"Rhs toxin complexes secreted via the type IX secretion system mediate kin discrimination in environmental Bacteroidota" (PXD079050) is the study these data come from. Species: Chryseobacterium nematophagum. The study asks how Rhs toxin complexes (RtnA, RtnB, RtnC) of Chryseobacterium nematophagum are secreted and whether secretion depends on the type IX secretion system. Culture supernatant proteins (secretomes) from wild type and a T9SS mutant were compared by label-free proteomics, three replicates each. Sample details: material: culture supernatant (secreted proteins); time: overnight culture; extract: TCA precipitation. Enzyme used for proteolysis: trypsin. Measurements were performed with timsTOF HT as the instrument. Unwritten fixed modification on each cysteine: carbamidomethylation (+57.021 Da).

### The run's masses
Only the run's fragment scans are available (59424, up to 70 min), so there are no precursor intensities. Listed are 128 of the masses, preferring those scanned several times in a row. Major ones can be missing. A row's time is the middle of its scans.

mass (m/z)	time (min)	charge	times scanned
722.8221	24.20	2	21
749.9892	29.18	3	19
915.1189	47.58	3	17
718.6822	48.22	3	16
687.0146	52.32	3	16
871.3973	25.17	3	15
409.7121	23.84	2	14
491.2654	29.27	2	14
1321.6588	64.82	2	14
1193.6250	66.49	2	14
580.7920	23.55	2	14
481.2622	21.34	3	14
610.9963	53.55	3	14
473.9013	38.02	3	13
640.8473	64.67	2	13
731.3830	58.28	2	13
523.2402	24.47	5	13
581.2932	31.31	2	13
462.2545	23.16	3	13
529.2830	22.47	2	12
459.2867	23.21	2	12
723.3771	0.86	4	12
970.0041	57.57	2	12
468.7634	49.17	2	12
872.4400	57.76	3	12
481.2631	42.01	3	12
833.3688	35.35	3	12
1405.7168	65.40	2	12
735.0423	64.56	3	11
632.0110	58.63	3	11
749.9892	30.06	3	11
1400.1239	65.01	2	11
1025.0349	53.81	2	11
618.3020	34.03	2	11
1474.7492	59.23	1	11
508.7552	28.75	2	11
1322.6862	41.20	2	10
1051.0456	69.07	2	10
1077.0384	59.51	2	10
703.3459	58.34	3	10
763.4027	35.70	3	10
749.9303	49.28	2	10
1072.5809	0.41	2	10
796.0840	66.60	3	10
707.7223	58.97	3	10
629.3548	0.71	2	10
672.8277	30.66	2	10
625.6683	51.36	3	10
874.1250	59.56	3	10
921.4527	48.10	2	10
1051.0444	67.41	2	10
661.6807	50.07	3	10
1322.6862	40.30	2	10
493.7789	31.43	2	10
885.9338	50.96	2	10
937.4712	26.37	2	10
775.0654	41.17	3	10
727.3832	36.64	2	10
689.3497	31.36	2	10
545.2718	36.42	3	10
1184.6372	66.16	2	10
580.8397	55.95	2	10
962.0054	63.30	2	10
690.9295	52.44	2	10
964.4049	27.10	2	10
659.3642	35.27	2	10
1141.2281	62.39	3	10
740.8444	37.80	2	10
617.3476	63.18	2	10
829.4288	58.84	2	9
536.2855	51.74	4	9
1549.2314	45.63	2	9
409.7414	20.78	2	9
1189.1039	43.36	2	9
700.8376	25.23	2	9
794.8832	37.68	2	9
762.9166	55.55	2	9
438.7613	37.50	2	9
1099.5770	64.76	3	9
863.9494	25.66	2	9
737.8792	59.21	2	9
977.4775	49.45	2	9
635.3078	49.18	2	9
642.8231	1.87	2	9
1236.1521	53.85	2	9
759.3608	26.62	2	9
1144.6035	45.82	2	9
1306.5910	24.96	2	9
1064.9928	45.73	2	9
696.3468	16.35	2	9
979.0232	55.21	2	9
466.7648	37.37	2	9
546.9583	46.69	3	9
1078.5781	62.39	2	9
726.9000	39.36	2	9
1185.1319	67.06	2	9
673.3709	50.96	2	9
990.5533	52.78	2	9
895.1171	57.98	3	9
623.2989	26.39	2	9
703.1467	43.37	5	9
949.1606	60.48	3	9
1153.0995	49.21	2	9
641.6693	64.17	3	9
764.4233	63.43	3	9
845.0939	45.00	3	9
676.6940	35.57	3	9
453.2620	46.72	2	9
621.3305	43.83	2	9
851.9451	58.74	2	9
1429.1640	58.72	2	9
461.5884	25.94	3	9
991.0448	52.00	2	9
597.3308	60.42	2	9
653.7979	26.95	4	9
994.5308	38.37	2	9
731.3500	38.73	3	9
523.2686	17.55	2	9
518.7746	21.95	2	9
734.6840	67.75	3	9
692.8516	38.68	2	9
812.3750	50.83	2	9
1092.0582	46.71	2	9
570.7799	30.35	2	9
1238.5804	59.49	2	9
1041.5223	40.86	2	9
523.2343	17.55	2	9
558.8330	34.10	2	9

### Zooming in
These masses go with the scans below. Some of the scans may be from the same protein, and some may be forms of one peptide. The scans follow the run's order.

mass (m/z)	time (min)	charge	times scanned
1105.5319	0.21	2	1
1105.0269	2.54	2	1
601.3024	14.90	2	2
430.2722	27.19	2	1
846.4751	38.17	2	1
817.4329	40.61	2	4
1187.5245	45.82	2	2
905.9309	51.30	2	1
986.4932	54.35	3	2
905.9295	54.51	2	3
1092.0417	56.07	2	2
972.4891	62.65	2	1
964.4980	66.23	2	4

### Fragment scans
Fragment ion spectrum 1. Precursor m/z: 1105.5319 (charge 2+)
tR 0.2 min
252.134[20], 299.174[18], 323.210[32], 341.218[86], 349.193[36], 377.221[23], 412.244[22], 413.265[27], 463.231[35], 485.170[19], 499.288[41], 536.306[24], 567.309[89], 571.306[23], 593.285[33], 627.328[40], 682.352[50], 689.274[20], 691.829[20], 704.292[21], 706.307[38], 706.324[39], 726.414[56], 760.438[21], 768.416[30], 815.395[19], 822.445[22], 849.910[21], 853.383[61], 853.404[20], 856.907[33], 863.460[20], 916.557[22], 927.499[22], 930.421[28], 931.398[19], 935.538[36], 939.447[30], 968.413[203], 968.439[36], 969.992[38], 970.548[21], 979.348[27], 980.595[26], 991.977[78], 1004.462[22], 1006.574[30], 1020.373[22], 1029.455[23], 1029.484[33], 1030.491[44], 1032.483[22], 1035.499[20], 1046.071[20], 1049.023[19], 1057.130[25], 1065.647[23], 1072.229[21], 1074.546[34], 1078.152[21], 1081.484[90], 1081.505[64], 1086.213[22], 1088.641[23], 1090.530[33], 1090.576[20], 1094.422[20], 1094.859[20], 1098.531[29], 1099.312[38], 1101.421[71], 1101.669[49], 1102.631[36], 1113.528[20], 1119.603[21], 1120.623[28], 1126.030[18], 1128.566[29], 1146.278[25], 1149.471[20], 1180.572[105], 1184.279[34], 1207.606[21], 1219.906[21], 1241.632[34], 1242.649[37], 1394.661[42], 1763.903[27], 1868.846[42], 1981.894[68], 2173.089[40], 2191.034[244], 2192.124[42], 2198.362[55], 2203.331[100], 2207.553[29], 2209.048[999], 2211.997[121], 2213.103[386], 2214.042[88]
Peptide call: NILASSNDDVVIDFNENMAK as its M+1 isotope
Chance of being right: 99%
Other candidates: none in contention
Protein: Beta sliding clamp (dnaN, A0A3M7TGK3)
Interpreted peaks:
  323.210 b(3)-H2O
  341.218 b(3)
  349.193 y(3)
  463.231 y(4)
  499.288 b(5)
  682.352 b(7)-H2O
  706.324 y(6)
  815.395 b(8)
  853.383 y(7)
  930.421 b(9)
  968.413 y(8)
  1029.484 b(10)
  1030.491 b(10) iso1
  1081.505 y(9)
  1128.566 b(11)
  1180.572 y(10)
  1241.632 b(12)
  1394.661 y(12)
  1868.846 y(17)
  1981.894 y(18)
  2209.048 prec

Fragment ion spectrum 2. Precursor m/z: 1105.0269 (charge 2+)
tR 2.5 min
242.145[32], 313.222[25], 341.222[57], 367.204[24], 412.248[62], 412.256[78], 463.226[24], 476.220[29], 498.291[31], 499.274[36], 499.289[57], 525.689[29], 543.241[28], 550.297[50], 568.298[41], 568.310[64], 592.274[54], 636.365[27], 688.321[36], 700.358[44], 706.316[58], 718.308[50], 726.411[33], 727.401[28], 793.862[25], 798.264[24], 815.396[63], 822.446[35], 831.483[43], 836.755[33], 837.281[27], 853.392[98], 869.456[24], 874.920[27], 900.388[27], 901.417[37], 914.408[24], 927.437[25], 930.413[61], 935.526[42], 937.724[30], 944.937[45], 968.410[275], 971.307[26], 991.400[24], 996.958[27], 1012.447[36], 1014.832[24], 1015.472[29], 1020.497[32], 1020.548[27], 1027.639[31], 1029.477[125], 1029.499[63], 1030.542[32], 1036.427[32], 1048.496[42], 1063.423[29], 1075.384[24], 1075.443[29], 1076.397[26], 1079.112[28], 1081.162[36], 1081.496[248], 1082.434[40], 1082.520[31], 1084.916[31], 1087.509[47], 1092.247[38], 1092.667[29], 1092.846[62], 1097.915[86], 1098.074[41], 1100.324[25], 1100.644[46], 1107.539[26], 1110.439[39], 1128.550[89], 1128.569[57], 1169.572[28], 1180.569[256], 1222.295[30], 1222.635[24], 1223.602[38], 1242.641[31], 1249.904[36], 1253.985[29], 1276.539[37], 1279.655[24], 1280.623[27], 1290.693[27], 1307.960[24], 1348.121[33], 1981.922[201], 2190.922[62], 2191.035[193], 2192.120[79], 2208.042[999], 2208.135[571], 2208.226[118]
Peptide call: NILASSNDDVVIDFNENMAK
Chance of being right: 99%
Other candidates: none in contention
Protein: Beta sliding clamp (dnaN, A0A3M7TGK3)
Interpreted peaks:
  313.222 a(3)
  341.222 b(3)
  412.256 b(4)
  463.226 y(4)
  499.289 b(5)
  568.310 b(6)-H2O
  592.274 y(5)
  688.321 y(6)-H2O
  700.358 b(7)
  706.316 y(6)
  815.396 b(8)
  853.392 y(7)
  930.413 b(9)
  968.410 y(8)
  1012.447 b(10)-NH3
  1029.477 b(10)
  1081.496 y(9)
  1128.550 b(11)
  1180.569 y(10)
  1279.655 y(11)
  1981.922 y(18)

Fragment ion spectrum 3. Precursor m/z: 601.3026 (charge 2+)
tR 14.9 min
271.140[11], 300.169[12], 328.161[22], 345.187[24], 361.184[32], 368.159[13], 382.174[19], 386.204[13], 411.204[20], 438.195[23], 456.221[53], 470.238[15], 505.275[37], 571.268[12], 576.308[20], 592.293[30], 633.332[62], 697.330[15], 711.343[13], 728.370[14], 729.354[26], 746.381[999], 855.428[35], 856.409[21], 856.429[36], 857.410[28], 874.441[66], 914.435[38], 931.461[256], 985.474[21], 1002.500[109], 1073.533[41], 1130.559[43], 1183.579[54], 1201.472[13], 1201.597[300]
Peptide call: unidentified

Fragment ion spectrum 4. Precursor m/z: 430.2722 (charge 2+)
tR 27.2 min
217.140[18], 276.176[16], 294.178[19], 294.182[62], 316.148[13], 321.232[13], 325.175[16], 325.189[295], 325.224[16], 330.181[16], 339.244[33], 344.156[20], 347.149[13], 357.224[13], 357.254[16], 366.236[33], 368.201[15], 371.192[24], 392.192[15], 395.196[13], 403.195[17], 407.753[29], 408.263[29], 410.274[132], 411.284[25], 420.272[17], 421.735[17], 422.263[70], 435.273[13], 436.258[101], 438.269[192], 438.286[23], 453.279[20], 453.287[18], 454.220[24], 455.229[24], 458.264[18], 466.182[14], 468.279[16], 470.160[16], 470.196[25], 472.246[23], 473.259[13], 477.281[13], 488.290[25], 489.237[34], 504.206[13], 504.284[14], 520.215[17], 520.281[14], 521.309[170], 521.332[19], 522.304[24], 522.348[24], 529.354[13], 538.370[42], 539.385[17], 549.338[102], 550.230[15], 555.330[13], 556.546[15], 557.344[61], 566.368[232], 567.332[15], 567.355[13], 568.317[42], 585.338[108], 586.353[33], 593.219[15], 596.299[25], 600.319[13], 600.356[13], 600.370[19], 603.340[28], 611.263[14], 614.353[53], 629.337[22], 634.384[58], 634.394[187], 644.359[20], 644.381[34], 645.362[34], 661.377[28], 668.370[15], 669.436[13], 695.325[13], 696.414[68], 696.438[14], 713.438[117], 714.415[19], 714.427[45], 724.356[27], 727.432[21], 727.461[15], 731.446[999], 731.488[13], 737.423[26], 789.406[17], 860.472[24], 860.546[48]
Peptide call: KPLNIFK
Chance of being right: 99%
Other candidates: none in contention
Protein: Beta sliding clamp (dnaN, A0A3M7TGK3)
Interpreted peaks:
  294.182 y(2)
  321.232 b(3)-H2O
  325.189 internal-PLN
  339.244 b(3)
  357.224 b(6)²⁺
  435.273 b(4)-H2O
  436.258 b(4)-NH3
  453.279 b(4)
  488.290 internal-LNIF
  504.284 y(4)-NH3
  521.309 y(4)
  538.370 a(5)
  549.338 b(5)-NH3
  566.368 b(5)
  585.338 internal-PLNIF
  634.394 y(5)
  696.414 b(6)-NH3
  713.438 b(6)
  714.415 y(6)-NH3
  731.446 y(6)

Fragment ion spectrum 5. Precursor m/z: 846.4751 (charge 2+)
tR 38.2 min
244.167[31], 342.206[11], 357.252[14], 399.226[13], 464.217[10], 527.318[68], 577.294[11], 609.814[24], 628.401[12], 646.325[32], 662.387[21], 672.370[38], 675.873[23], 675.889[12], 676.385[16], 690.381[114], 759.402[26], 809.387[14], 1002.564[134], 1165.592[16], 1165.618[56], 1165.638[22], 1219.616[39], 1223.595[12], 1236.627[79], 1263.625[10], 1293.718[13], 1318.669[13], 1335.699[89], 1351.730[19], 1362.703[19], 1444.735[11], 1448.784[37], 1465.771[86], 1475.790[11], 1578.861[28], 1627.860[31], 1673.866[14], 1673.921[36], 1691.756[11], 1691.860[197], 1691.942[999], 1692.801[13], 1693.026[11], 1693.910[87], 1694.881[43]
Peptide call: LIDGKYPNYTAVIPK
Chance of being right: 99%
Other candidates: none in contention
Protein: Beta sliding clamp (dnaN, A0A3M7TGK3)
Interpreted peaks:
  244.167 y(2)
  342.206 b(3)
  357.252 y(3)
  399.226 b(4)
  464.217 internal-DGKY
  527.318 b(5)
  609.814 b(11)-H2O²⁺
  628.401 y(6)
  646.325 internal-PNYTAV
  662.387 a(6)
  672.370 b(6)-H2O
  675.873 y(12)²⁺
  690.381 b(6)
  1002.564 y(9)
  1165.592 b(10)
  1165.618 y(10)
  1219.616 b(11)-NH3
  1236.627 b(11)
  1293.718 y(11)
  1318.669 b(12)-NH3
  1335.699 b(12)
  1448.784 b(13)
  1465.771 y(13)
  1578.861 y(14)
  1691.942 prec

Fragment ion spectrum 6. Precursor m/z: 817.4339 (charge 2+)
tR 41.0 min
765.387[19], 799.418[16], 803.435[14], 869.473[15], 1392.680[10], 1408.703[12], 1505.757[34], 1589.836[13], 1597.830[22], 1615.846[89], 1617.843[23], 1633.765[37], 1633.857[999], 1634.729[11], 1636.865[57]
Peptide call: LQERTELDLEM(ox)IK
Chance of being right: 45%
Other candidates: none in contention
Protein: UvrABC system protein B (uvrB, A0A3M7TD00), if the peptide is right
Interpreted peaks:
  1392.680 y(11)
  1633.857 prec

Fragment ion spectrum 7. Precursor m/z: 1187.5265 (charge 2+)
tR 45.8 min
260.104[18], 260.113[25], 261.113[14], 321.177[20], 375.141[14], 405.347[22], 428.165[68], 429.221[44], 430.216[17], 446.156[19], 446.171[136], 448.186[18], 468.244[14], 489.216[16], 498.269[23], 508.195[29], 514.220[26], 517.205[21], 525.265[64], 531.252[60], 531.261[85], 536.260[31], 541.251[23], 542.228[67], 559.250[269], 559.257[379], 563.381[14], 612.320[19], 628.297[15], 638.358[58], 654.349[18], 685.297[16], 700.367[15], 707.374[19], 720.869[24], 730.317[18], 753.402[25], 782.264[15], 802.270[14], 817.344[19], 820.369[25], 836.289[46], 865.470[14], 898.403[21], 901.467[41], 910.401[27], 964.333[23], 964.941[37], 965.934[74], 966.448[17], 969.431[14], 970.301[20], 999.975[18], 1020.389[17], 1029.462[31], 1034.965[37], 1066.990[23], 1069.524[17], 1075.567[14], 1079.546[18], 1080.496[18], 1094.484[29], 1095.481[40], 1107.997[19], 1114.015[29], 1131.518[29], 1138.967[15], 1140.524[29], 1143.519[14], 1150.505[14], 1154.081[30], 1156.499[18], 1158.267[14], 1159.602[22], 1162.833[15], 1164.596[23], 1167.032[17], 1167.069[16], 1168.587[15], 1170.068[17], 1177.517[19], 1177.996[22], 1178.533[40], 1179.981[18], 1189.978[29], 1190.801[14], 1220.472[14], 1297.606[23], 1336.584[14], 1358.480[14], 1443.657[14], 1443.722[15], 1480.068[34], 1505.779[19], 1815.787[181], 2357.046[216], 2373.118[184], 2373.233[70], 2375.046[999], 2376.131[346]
Peptide call: ADMQIPCDYNGEDINIGFSSK
Chance of being right: 90%
Other candidates: none in contention
Protein: Beta sliding clamp (dnaN, A0A3M7TGK3)
Interpreted peaks:
  321.177 y(3)
  428.165 b(4)-H2O
  446.171 b(4)
  468.244 y(4)
  525.265 y(5)
  531.261 a(5)
  541.251 b(5)-H2O
  542.228 b(5)-NH3
  559.257 b(5)
  638.358 y(6)
  865.470 y(8)
  964.941 y(17)²⁺
  1094.484 y(19)²⁺
  1178.533 prec-H2O²⁺
  1443.657 y(13)
  1815.787 y(16)

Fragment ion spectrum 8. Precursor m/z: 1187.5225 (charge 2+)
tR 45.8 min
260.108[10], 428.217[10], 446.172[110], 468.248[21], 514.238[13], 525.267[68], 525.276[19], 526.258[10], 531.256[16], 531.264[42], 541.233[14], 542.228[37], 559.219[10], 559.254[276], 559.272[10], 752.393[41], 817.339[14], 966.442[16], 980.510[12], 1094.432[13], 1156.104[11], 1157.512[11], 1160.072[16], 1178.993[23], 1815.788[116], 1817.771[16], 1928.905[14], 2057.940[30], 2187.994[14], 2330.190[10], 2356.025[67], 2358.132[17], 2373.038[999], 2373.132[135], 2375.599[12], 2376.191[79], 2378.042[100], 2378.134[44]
Same precursor as scan 7 and at about the same time. Recurring here: scan 7's b(4), b(5), y(4), y(5) and y(16).
Peptide call: ADMQIPCDYNGEDINIGFSSK
Chance of being right: 90%
Other candidates: none in contention
Protein: Beta sliding clamp (dnaN, A0A3M7TGK3)
Interpreted peaks:
  446.172 b(4)
  468.248 y(4)
  525.267 y(5)
  531.264 a(5)
  542.228 b(5)-NH3
  559.254 b(5)
  752.393 y(7)
  980.510 y(9)
  1094.432 b(9)
  1178.993 prec-NH3²⁺
  1815.788 y(16)
  1928.905 y(17)
  2187.994 y(19)

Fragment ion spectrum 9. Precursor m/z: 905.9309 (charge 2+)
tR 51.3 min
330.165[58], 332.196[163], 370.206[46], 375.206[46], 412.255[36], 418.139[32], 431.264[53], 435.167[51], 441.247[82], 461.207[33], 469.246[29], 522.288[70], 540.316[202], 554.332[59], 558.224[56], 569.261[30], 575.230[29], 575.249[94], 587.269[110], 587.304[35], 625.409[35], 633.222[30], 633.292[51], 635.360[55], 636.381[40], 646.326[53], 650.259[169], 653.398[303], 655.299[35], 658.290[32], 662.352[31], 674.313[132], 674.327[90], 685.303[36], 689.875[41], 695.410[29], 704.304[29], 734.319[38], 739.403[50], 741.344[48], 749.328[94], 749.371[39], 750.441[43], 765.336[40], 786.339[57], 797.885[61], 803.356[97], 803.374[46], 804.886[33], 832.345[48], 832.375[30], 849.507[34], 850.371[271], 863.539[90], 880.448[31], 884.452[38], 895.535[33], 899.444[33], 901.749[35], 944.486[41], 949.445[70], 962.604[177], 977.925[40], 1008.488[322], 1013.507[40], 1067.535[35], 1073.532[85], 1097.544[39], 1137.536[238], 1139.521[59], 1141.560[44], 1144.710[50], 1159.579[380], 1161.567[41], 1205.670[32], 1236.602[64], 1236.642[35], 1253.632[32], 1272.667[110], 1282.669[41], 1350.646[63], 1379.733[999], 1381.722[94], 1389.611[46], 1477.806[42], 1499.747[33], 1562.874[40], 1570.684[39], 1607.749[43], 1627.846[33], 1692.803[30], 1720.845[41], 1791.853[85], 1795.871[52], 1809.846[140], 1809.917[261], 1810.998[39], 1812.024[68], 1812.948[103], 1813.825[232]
Peptide call: TDLMNVEPM(ox)EFIMPK
Chance of being right: 99%
Other candidates: none in contention
Protein: Beta sliding clamp (dnaN, A0A3M7TGK3)
Interpreted peaks:
  330.165 b(3)
  375.206 y(3)
  461.207 b(4)
  558.224 b(5)-NH3
  569.261 y(9)²⁺
  575.249 b(5)
  635.360 y(5)
  646.326 a(6)
  674.313 b(6)
  741.344 y(12)²⁺
  786.339 b(7)-NH3
  797.885 y(13)²⁺
  803.356 b(7)
  944.486 y(8)-CH4SO
  1008.488 y(8)
  1073.532 y(9)-CH4SO
  1137.536 y(9)
  1236.602 y(10)
  1350.646 y(11)

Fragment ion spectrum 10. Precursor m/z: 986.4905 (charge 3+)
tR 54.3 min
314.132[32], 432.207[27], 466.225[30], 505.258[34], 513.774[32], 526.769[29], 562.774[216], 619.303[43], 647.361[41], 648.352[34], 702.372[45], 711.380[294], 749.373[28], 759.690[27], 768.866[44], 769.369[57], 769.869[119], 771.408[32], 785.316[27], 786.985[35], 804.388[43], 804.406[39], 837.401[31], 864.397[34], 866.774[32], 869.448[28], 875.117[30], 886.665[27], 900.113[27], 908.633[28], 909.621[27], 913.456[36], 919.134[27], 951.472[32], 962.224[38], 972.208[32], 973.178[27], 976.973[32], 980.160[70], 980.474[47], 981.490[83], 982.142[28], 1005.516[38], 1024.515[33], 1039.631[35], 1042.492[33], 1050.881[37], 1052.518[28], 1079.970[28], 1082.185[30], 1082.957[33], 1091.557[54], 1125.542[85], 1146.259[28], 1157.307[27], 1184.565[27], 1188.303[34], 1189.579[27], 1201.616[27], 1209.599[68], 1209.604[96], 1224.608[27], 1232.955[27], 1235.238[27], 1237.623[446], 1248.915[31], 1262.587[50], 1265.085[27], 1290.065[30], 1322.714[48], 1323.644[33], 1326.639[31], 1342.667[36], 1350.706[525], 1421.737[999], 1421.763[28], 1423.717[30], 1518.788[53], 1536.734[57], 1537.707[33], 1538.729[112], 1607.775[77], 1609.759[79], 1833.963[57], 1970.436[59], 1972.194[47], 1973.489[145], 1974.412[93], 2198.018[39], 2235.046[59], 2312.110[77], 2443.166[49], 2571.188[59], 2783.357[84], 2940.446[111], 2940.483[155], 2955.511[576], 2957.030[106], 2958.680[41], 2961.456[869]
Peptide call: ITDREGVTHDIIAPTDMSMNLMEVIR
Chance of being right: 99%
Other candidates: none in contention
Protein: Ferredoxin (D1632_15230, A0A3M7L9L7)
Interpreted peaks:
  505.258 b(9)²⁺
  562.774 b(10)²⁺
  619.303 b(11)²⁺
  647.361 y(5)
  702.372 b(13)-H2O²⁺
  711.380 b(13)²⁺
  768.866 y(13)²⁺
  769.369 y(13)²⁺ iso1
  771.408 b(7)
  804.388 y(14)²⁺
  976.973 b(18)²⁺
  980.474 prec-H2O³⁺
  1005.516 y(8)
  1042.492 b(19)²⁺
  1237.623 b(11)
  1322.714 a(12)
  1326.639 b(24)-H2O²⁺
  1350.706 b(12)
  1421.737 b(13)
  1518.788 b(14)
  1536.734 y(13)
  1607.775 y(14)
  1833.963 y(16)
  2198.018 b(20)
  2571.188 b(23)
  2783.357 b(25)

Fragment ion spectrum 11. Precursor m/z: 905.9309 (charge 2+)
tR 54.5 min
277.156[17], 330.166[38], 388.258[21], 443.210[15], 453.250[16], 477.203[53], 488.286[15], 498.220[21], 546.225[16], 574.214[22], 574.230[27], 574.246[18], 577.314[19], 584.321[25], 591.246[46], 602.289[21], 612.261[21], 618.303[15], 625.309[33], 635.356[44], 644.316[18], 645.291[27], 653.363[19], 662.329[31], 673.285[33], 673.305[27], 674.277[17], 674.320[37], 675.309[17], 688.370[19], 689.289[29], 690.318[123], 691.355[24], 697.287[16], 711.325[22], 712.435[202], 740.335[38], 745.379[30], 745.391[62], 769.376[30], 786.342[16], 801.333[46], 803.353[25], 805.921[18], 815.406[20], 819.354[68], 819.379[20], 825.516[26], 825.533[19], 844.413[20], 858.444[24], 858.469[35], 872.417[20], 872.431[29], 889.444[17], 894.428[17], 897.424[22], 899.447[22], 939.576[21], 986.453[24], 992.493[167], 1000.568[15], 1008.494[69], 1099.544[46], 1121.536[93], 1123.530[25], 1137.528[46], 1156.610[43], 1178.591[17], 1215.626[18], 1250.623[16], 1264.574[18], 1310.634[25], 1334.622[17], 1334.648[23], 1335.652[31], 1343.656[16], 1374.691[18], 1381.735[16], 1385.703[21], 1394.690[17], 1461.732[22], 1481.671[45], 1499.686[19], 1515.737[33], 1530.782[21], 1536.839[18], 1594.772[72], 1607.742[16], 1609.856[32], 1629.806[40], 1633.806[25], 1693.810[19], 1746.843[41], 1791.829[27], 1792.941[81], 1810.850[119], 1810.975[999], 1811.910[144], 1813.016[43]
Peptide call: TDLM(ox)NVEPMEFIMPK
Chance of being right: 99%
Other candidates: none in contention
Protein: Beta sliding clamp (dnaN, A0A3M7TGK3)
Interpreted peaks:
  330.166 b(3)
  477.203 b(4)
  488.286 y(4)
  574.214 b(5)-NH3
  591.246 b(5)
  602.289 y(10)-NH3²⁺
  635.356 y(5)
  673.285 b(6)-NH3
  690.318 b(6)
  801.333 b(7)-H2O
  819.354 b(7)
  897.424 prec-NH3²⁺
  992.493 y(8)
  1121.536 y(9)
  1334.648 y(11)
  1335.652 y(11) iso1
  1481.671 y(12)
  1594.772 y(13)
  1810.850 prec

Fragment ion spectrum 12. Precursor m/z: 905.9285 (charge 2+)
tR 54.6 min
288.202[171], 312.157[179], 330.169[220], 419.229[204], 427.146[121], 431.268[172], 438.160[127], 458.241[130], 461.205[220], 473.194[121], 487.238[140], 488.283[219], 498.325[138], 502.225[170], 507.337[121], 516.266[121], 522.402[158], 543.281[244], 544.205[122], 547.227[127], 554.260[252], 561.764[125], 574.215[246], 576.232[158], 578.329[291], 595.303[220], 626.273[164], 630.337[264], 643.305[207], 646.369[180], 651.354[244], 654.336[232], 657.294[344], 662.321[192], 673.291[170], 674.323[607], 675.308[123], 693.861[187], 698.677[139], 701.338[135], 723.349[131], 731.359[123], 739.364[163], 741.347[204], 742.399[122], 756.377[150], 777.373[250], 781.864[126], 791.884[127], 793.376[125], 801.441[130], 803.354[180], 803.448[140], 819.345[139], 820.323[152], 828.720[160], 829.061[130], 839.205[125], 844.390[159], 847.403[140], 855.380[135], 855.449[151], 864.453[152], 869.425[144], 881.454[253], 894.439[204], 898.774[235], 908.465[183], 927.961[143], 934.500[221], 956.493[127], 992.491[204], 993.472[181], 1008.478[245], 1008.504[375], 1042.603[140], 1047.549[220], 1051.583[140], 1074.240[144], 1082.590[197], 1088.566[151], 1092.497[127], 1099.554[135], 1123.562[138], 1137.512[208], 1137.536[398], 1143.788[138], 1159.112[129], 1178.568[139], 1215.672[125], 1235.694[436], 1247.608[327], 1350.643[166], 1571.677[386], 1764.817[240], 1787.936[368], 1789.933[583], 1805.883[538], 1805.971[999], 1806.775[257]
Same precursor as scan 9, but 3 min later. A modification may sit on another residue here, which would move the fragments between the two sites. Recurring here: that scan's b(3), b(4), b(6), b(7), y(8), y(9), y(11) and y(12)²⁺.
Peptide call: TDLMNVEPMEFIM(ox)PK
Chance of being right: 80%
Other candidates: TDLMNVEPM(ox)EFIMPK (prob. 5%)
The doubt is over which residue is modified.
Protein: Beta sliding clamp (dnaN, A0A3M7TGK3)
Interpreted peaks, assuming the first:
  312.157 b(3)-H2O
  330.169 b(3)
  461.205 b(4)
  651.354 y(5)
  657.294 b(6)-NH3
  674.323 b(6)
  741.347 y(12)²⁺
  803.354 b(7)
  1008.478 y(8)
  1137.536 y(9)
  1350.643 y(11)

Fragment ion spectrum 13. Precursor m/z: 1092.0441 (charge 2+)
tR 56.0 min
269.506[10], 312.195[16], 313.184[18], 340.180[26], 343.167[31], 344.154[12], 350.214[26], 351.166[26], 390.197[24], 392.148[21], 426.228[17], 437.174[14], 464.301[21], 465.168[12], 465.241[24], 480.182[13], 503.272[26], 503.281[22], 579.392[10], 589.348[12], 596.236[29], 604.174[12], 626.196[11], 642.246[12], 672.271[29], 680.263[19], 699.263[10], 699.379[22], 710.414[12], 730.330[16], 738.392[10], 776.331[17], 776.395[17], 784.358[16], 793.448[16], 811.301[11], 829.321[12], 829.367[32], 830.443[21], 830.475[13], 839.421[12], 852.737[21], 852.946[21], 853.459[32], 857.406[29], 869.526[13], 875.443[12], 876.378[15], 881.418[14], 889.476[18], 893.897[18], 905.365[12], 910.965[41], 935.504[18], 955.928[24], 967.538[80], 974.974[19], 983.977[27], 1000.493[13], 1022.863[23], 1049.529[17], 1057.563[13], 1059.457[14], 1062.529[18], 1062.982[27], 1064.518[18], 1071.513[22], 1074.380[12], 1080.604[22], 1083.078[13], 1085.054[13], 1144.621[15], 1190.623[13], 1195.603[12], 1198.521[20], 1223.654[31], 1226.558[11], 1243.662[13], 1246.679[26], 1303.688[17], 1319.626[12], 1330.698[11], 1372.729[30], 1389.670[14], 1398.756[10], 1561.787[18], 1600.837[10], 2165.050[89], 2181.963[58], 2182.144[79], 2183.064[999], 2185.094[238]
Peptide call: SFEDYGIQYLHLVDLDGAK
Chance of being right: 90%
Other candidates: none in contention
Protein: 1-(5-phosphoribosyl)-5-[(5-phosphoribosylamino)methylideneamino] imidazole-4-carboxamide isomerase (hisA, A0A3M7TFL9)
Interpreted peaks:
  390.197 y(4)
  503.281 y(5)
  642.246 b(5)
  699.263 b(6)
  699.379 y(7)-H2O
  830.475 y(8)
  852.946 y(15)²⁺
  967.538 y(9)
  974.974 y(17)²⁺
  1080.604 y(10)
  1198.521 b(10)-H2O
  1243.662 y(11)
  2183.064 prec

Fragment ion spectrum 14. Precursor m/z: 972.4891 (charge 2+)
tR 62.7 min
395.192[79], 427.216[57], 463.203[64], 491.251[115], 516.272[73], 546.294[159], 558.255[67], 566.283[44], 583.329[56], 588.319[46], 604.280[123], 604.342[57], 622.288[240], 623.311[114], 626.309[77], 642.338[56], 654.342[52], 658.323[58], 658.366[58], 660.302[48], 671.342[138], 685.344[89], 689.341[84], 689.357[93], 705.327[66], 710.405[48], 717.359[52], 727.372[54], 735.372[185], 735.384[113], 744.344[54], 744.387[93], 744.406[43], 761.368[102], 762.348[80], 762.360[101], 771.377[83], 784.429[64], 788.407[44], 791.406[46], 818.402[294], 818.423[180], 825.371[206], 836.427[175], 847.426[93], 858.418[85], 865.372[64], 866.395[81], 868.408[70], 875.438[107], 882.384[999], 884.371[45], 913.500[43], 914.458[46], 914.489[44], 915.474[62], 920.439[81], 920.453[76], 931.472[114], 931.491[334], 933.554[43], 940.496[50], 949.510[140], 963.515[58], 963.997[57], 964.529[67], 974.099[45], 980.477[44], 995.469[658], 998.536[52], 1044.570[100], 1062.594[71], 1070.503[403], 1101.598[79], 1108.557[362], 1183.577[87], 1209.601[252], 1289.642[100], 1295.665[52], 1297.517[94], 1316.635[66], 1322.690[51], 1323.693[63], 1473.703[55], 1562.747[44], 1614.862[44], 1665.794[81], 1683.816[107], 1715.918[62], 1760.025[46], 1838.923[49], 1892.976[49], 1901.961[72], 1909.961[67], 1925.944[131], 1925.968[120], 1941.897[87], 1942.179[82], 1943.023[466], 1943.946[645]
Peptide call: FLTEMLTILGSDDITM(ox)K
Chance of being right: 99%
Other candidates: none in contention
Protein: Beta sliding clamp (dnaN, A0A3M7TGK3)
Interpreted peaks:
  395.192 y(3)
  491.251 b(4)
  604.280 b(5)-H2O
  622.288 b(5)
  623.311 y(5)
  717.359 b(6)-H2O
  727.372 y(13)²⁺
  735.372 b(6)
  761.368 y(7)-CH4SO
  818.402 b(7)-H2O
  825.371 y(7)
  836.427 b(7)
  865.372 y(8)-NH3
  882.384 y(8)
  931.472 y(9)-CH4SO
  931.491 b(8)-H2O
  940.496 prec-CH4SO²⁺
  949.510 b(8)
  995.469 y(9)
  1044.570 b(9)-H2O
  1062.594 b(9)
  1101.598 b(10)-H2O
  1108.557 y(10)
  1209.601 y(11)
  1322.690 y(12)
  1323.693 y(12) iso1
  1665.794 y(15)-H2O
  1683.816 y(15)

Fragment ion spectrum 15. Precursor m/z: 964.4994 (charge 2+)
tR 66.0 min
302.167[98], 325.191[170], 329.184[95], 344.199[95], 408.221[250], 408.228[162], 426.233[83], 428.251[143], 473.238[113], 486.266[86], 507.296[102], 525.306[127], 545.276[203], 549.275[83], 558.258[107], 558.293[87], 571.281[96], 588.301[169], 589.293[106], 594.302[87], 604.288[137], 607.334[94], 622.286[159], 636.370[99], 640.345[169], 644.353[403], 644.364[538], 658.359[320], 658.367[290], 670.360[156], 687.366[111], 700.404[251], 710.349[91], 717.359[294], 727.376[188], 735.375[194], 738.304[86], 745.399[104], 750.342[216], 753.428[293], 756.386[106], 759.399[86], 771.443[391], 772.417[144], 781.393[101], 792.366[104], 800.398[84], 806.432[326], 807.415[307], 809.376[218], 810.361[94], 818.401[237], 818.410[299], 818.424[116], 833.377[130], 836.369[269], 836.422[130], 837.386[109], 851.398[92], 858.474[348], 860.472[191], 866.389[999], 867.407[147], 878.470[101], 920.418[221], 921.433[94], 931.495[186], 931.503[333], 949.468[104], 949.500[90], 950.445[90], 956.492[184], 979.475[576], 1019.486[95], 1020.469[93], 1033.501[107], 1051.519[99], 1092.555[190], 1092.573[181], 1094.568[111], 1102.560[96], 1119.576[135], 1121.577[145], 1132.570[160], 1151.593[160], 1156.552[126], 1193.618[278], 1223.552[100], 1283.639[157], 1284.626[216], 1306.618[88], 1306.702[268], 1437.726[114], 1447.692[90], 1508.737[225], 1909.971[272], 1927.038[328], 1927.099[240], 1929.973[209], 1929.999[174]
Relative to scan 14, the neutral mass is about 15.98 Da lighter. The peaks in common include that scan's b(5), b(6), b(7) and b(8). Moved by the same mass: scan 14's y(7) to 809.376, y(8) to 866.389, y(9) to 979.475, y(10) to 1092.555, y(11) to 1193.618.
Peptide call: FLTEMLTILGSDDITMK
Chance of being right: 90%
Other candidates: none in contention
Protein: Beta sliding clamp (dnaN, A0A3M7TGK3)
Interpreted peaks:
  344.199 b(3)-H2O
  473.238 b(4)-H2O
  588.301 y(11)-H2O²⁺
  589.293 y(5)-H2O
  604.288 b(5)-H2O
  622.286 b(5)
  717.359 b(6)-H2O
  735.375 b(6)
  809.376 y(7)
  818.410 b(7)-H2O
  836.422 b(7)
  866.389 y(8)
  931.495 b(8)-H2O
  949.500 b(8)
  979.475 y(9)
  1092.555 y(10)
  1193.618 y(11)
  1306.702 y(12)
  1437.726 y(13)

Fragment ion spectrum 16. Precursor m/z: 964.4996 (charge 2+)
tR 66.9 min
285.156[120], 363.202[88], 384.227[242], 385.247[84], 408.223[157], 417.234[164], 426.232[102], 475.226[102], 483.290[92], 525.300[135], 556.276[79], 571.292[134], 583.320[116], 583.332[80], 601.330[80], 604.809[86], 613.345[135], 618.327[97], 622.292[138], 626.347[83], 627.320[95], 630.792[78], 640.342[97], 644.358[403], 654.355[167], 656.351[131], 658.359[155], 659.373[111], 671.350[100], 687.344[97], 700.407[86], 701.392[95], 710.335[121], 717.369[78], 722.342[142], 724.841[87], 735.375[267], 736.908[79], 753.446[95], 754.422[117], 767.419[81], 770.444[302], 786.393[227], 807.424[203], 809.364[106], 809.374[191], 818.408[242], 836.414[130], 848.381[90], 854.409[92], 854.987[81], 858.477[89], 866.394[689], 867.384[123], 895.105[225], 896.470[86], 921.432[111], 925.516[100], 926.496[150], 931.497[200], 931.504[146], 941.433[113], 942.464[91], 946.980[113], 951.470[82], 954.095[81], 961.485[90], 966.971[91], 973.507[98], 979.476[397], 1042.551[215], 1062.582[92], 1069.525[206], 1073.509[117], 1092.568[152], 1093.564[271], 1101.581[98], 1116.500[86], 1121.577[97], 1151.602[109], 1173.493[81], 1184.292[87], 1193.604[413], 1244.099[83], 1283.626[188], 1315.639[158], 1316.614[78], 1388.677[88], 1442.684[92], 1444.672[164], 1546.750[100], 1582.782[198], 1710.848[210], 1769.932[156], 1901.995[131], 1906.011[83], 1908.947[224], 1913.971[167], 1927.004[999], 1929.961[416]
The same precursor as scan 15. Shared peaks include that scan's b(5), b(6), b(7), y(7), y(8), y(9), y(10) and y(11).
Peptide call: FLTEMLTILGSDDITMK
Chance of being right: 90%
Other candidates: none in contention
Protein: Beta sliding clamp (dnaN, A0A3M7TGK3)
Interpreted peaks:
  385.247 internal-TILG
  475.226 internal-LTEM
  622.292 b(5)
  717.369 b(6)-H2O
  722.342 y(6)
  735.375 b(6)
  809.374 y(7)
  818.408 b(7)-H2O
  836.414 b(7)
  848.381 y(8)-H2O
  866.394 y(8)
  931.497 b(8)-H2O
  961.485 y(9)-H2O
  979.476 y(9)
  1062.582 b(9)
  1092.568 y(10)
  1101.581 b(10)-H2O
  1193.604 y(11)

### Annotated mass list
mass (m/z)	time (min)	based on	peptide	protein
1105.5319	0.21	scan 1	NILASSNDDVVIDFNENMAK as its M+1 isotope	dnaN
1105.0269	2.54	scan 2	NILASSNDDVVIDFNENMAK	dnaN
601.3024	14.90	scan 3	unknown	-
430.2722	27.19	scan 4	KPLNIFK	dnaN
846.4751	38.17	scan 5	LIDGKYPNYTAVIPK	dnaN
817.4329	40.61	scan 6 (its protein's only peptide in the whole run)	LQERTELDLEM(ox)IK (only a guess)	uvrB, if the peptide is right (rests on one peptide)
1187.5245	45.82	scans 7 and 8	ADMQIPCDYNGEDINIGFSSK	dnaN
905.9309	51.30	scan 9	TDLMNVEPM(ox)EFIMPK	dnaN
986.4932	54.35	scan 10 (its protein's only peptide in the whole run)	ITDREGVTHDIIAPTDMSMNLMEVIR	Ferredoxin (A0A3M7L9L7) (rests on one peptide)
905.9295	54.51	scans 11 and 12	TDLM(ox)NVEPMEFIMPK	dnaN
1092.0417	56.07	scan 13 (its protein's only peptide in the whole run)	SFEDYGIQYLHLVDLDGAK	hisA (rests on one peptide)
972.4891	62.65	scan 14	FLTEMLTILGSDDITM(ox)K	dnaN
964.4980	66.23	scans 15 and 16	FLTEMLTILGSDDITMK	dnaN

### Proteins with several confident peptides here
- Scans 1, 2, 4, 5, 7, 8, 9, 11, 12, 14, 15 and 16: 6 peptides of Beta sliding clamp (dnaN, A0A3M7TGK3). These scans cover residues 187-228, 240-254 and 307-344 of its 376 residues.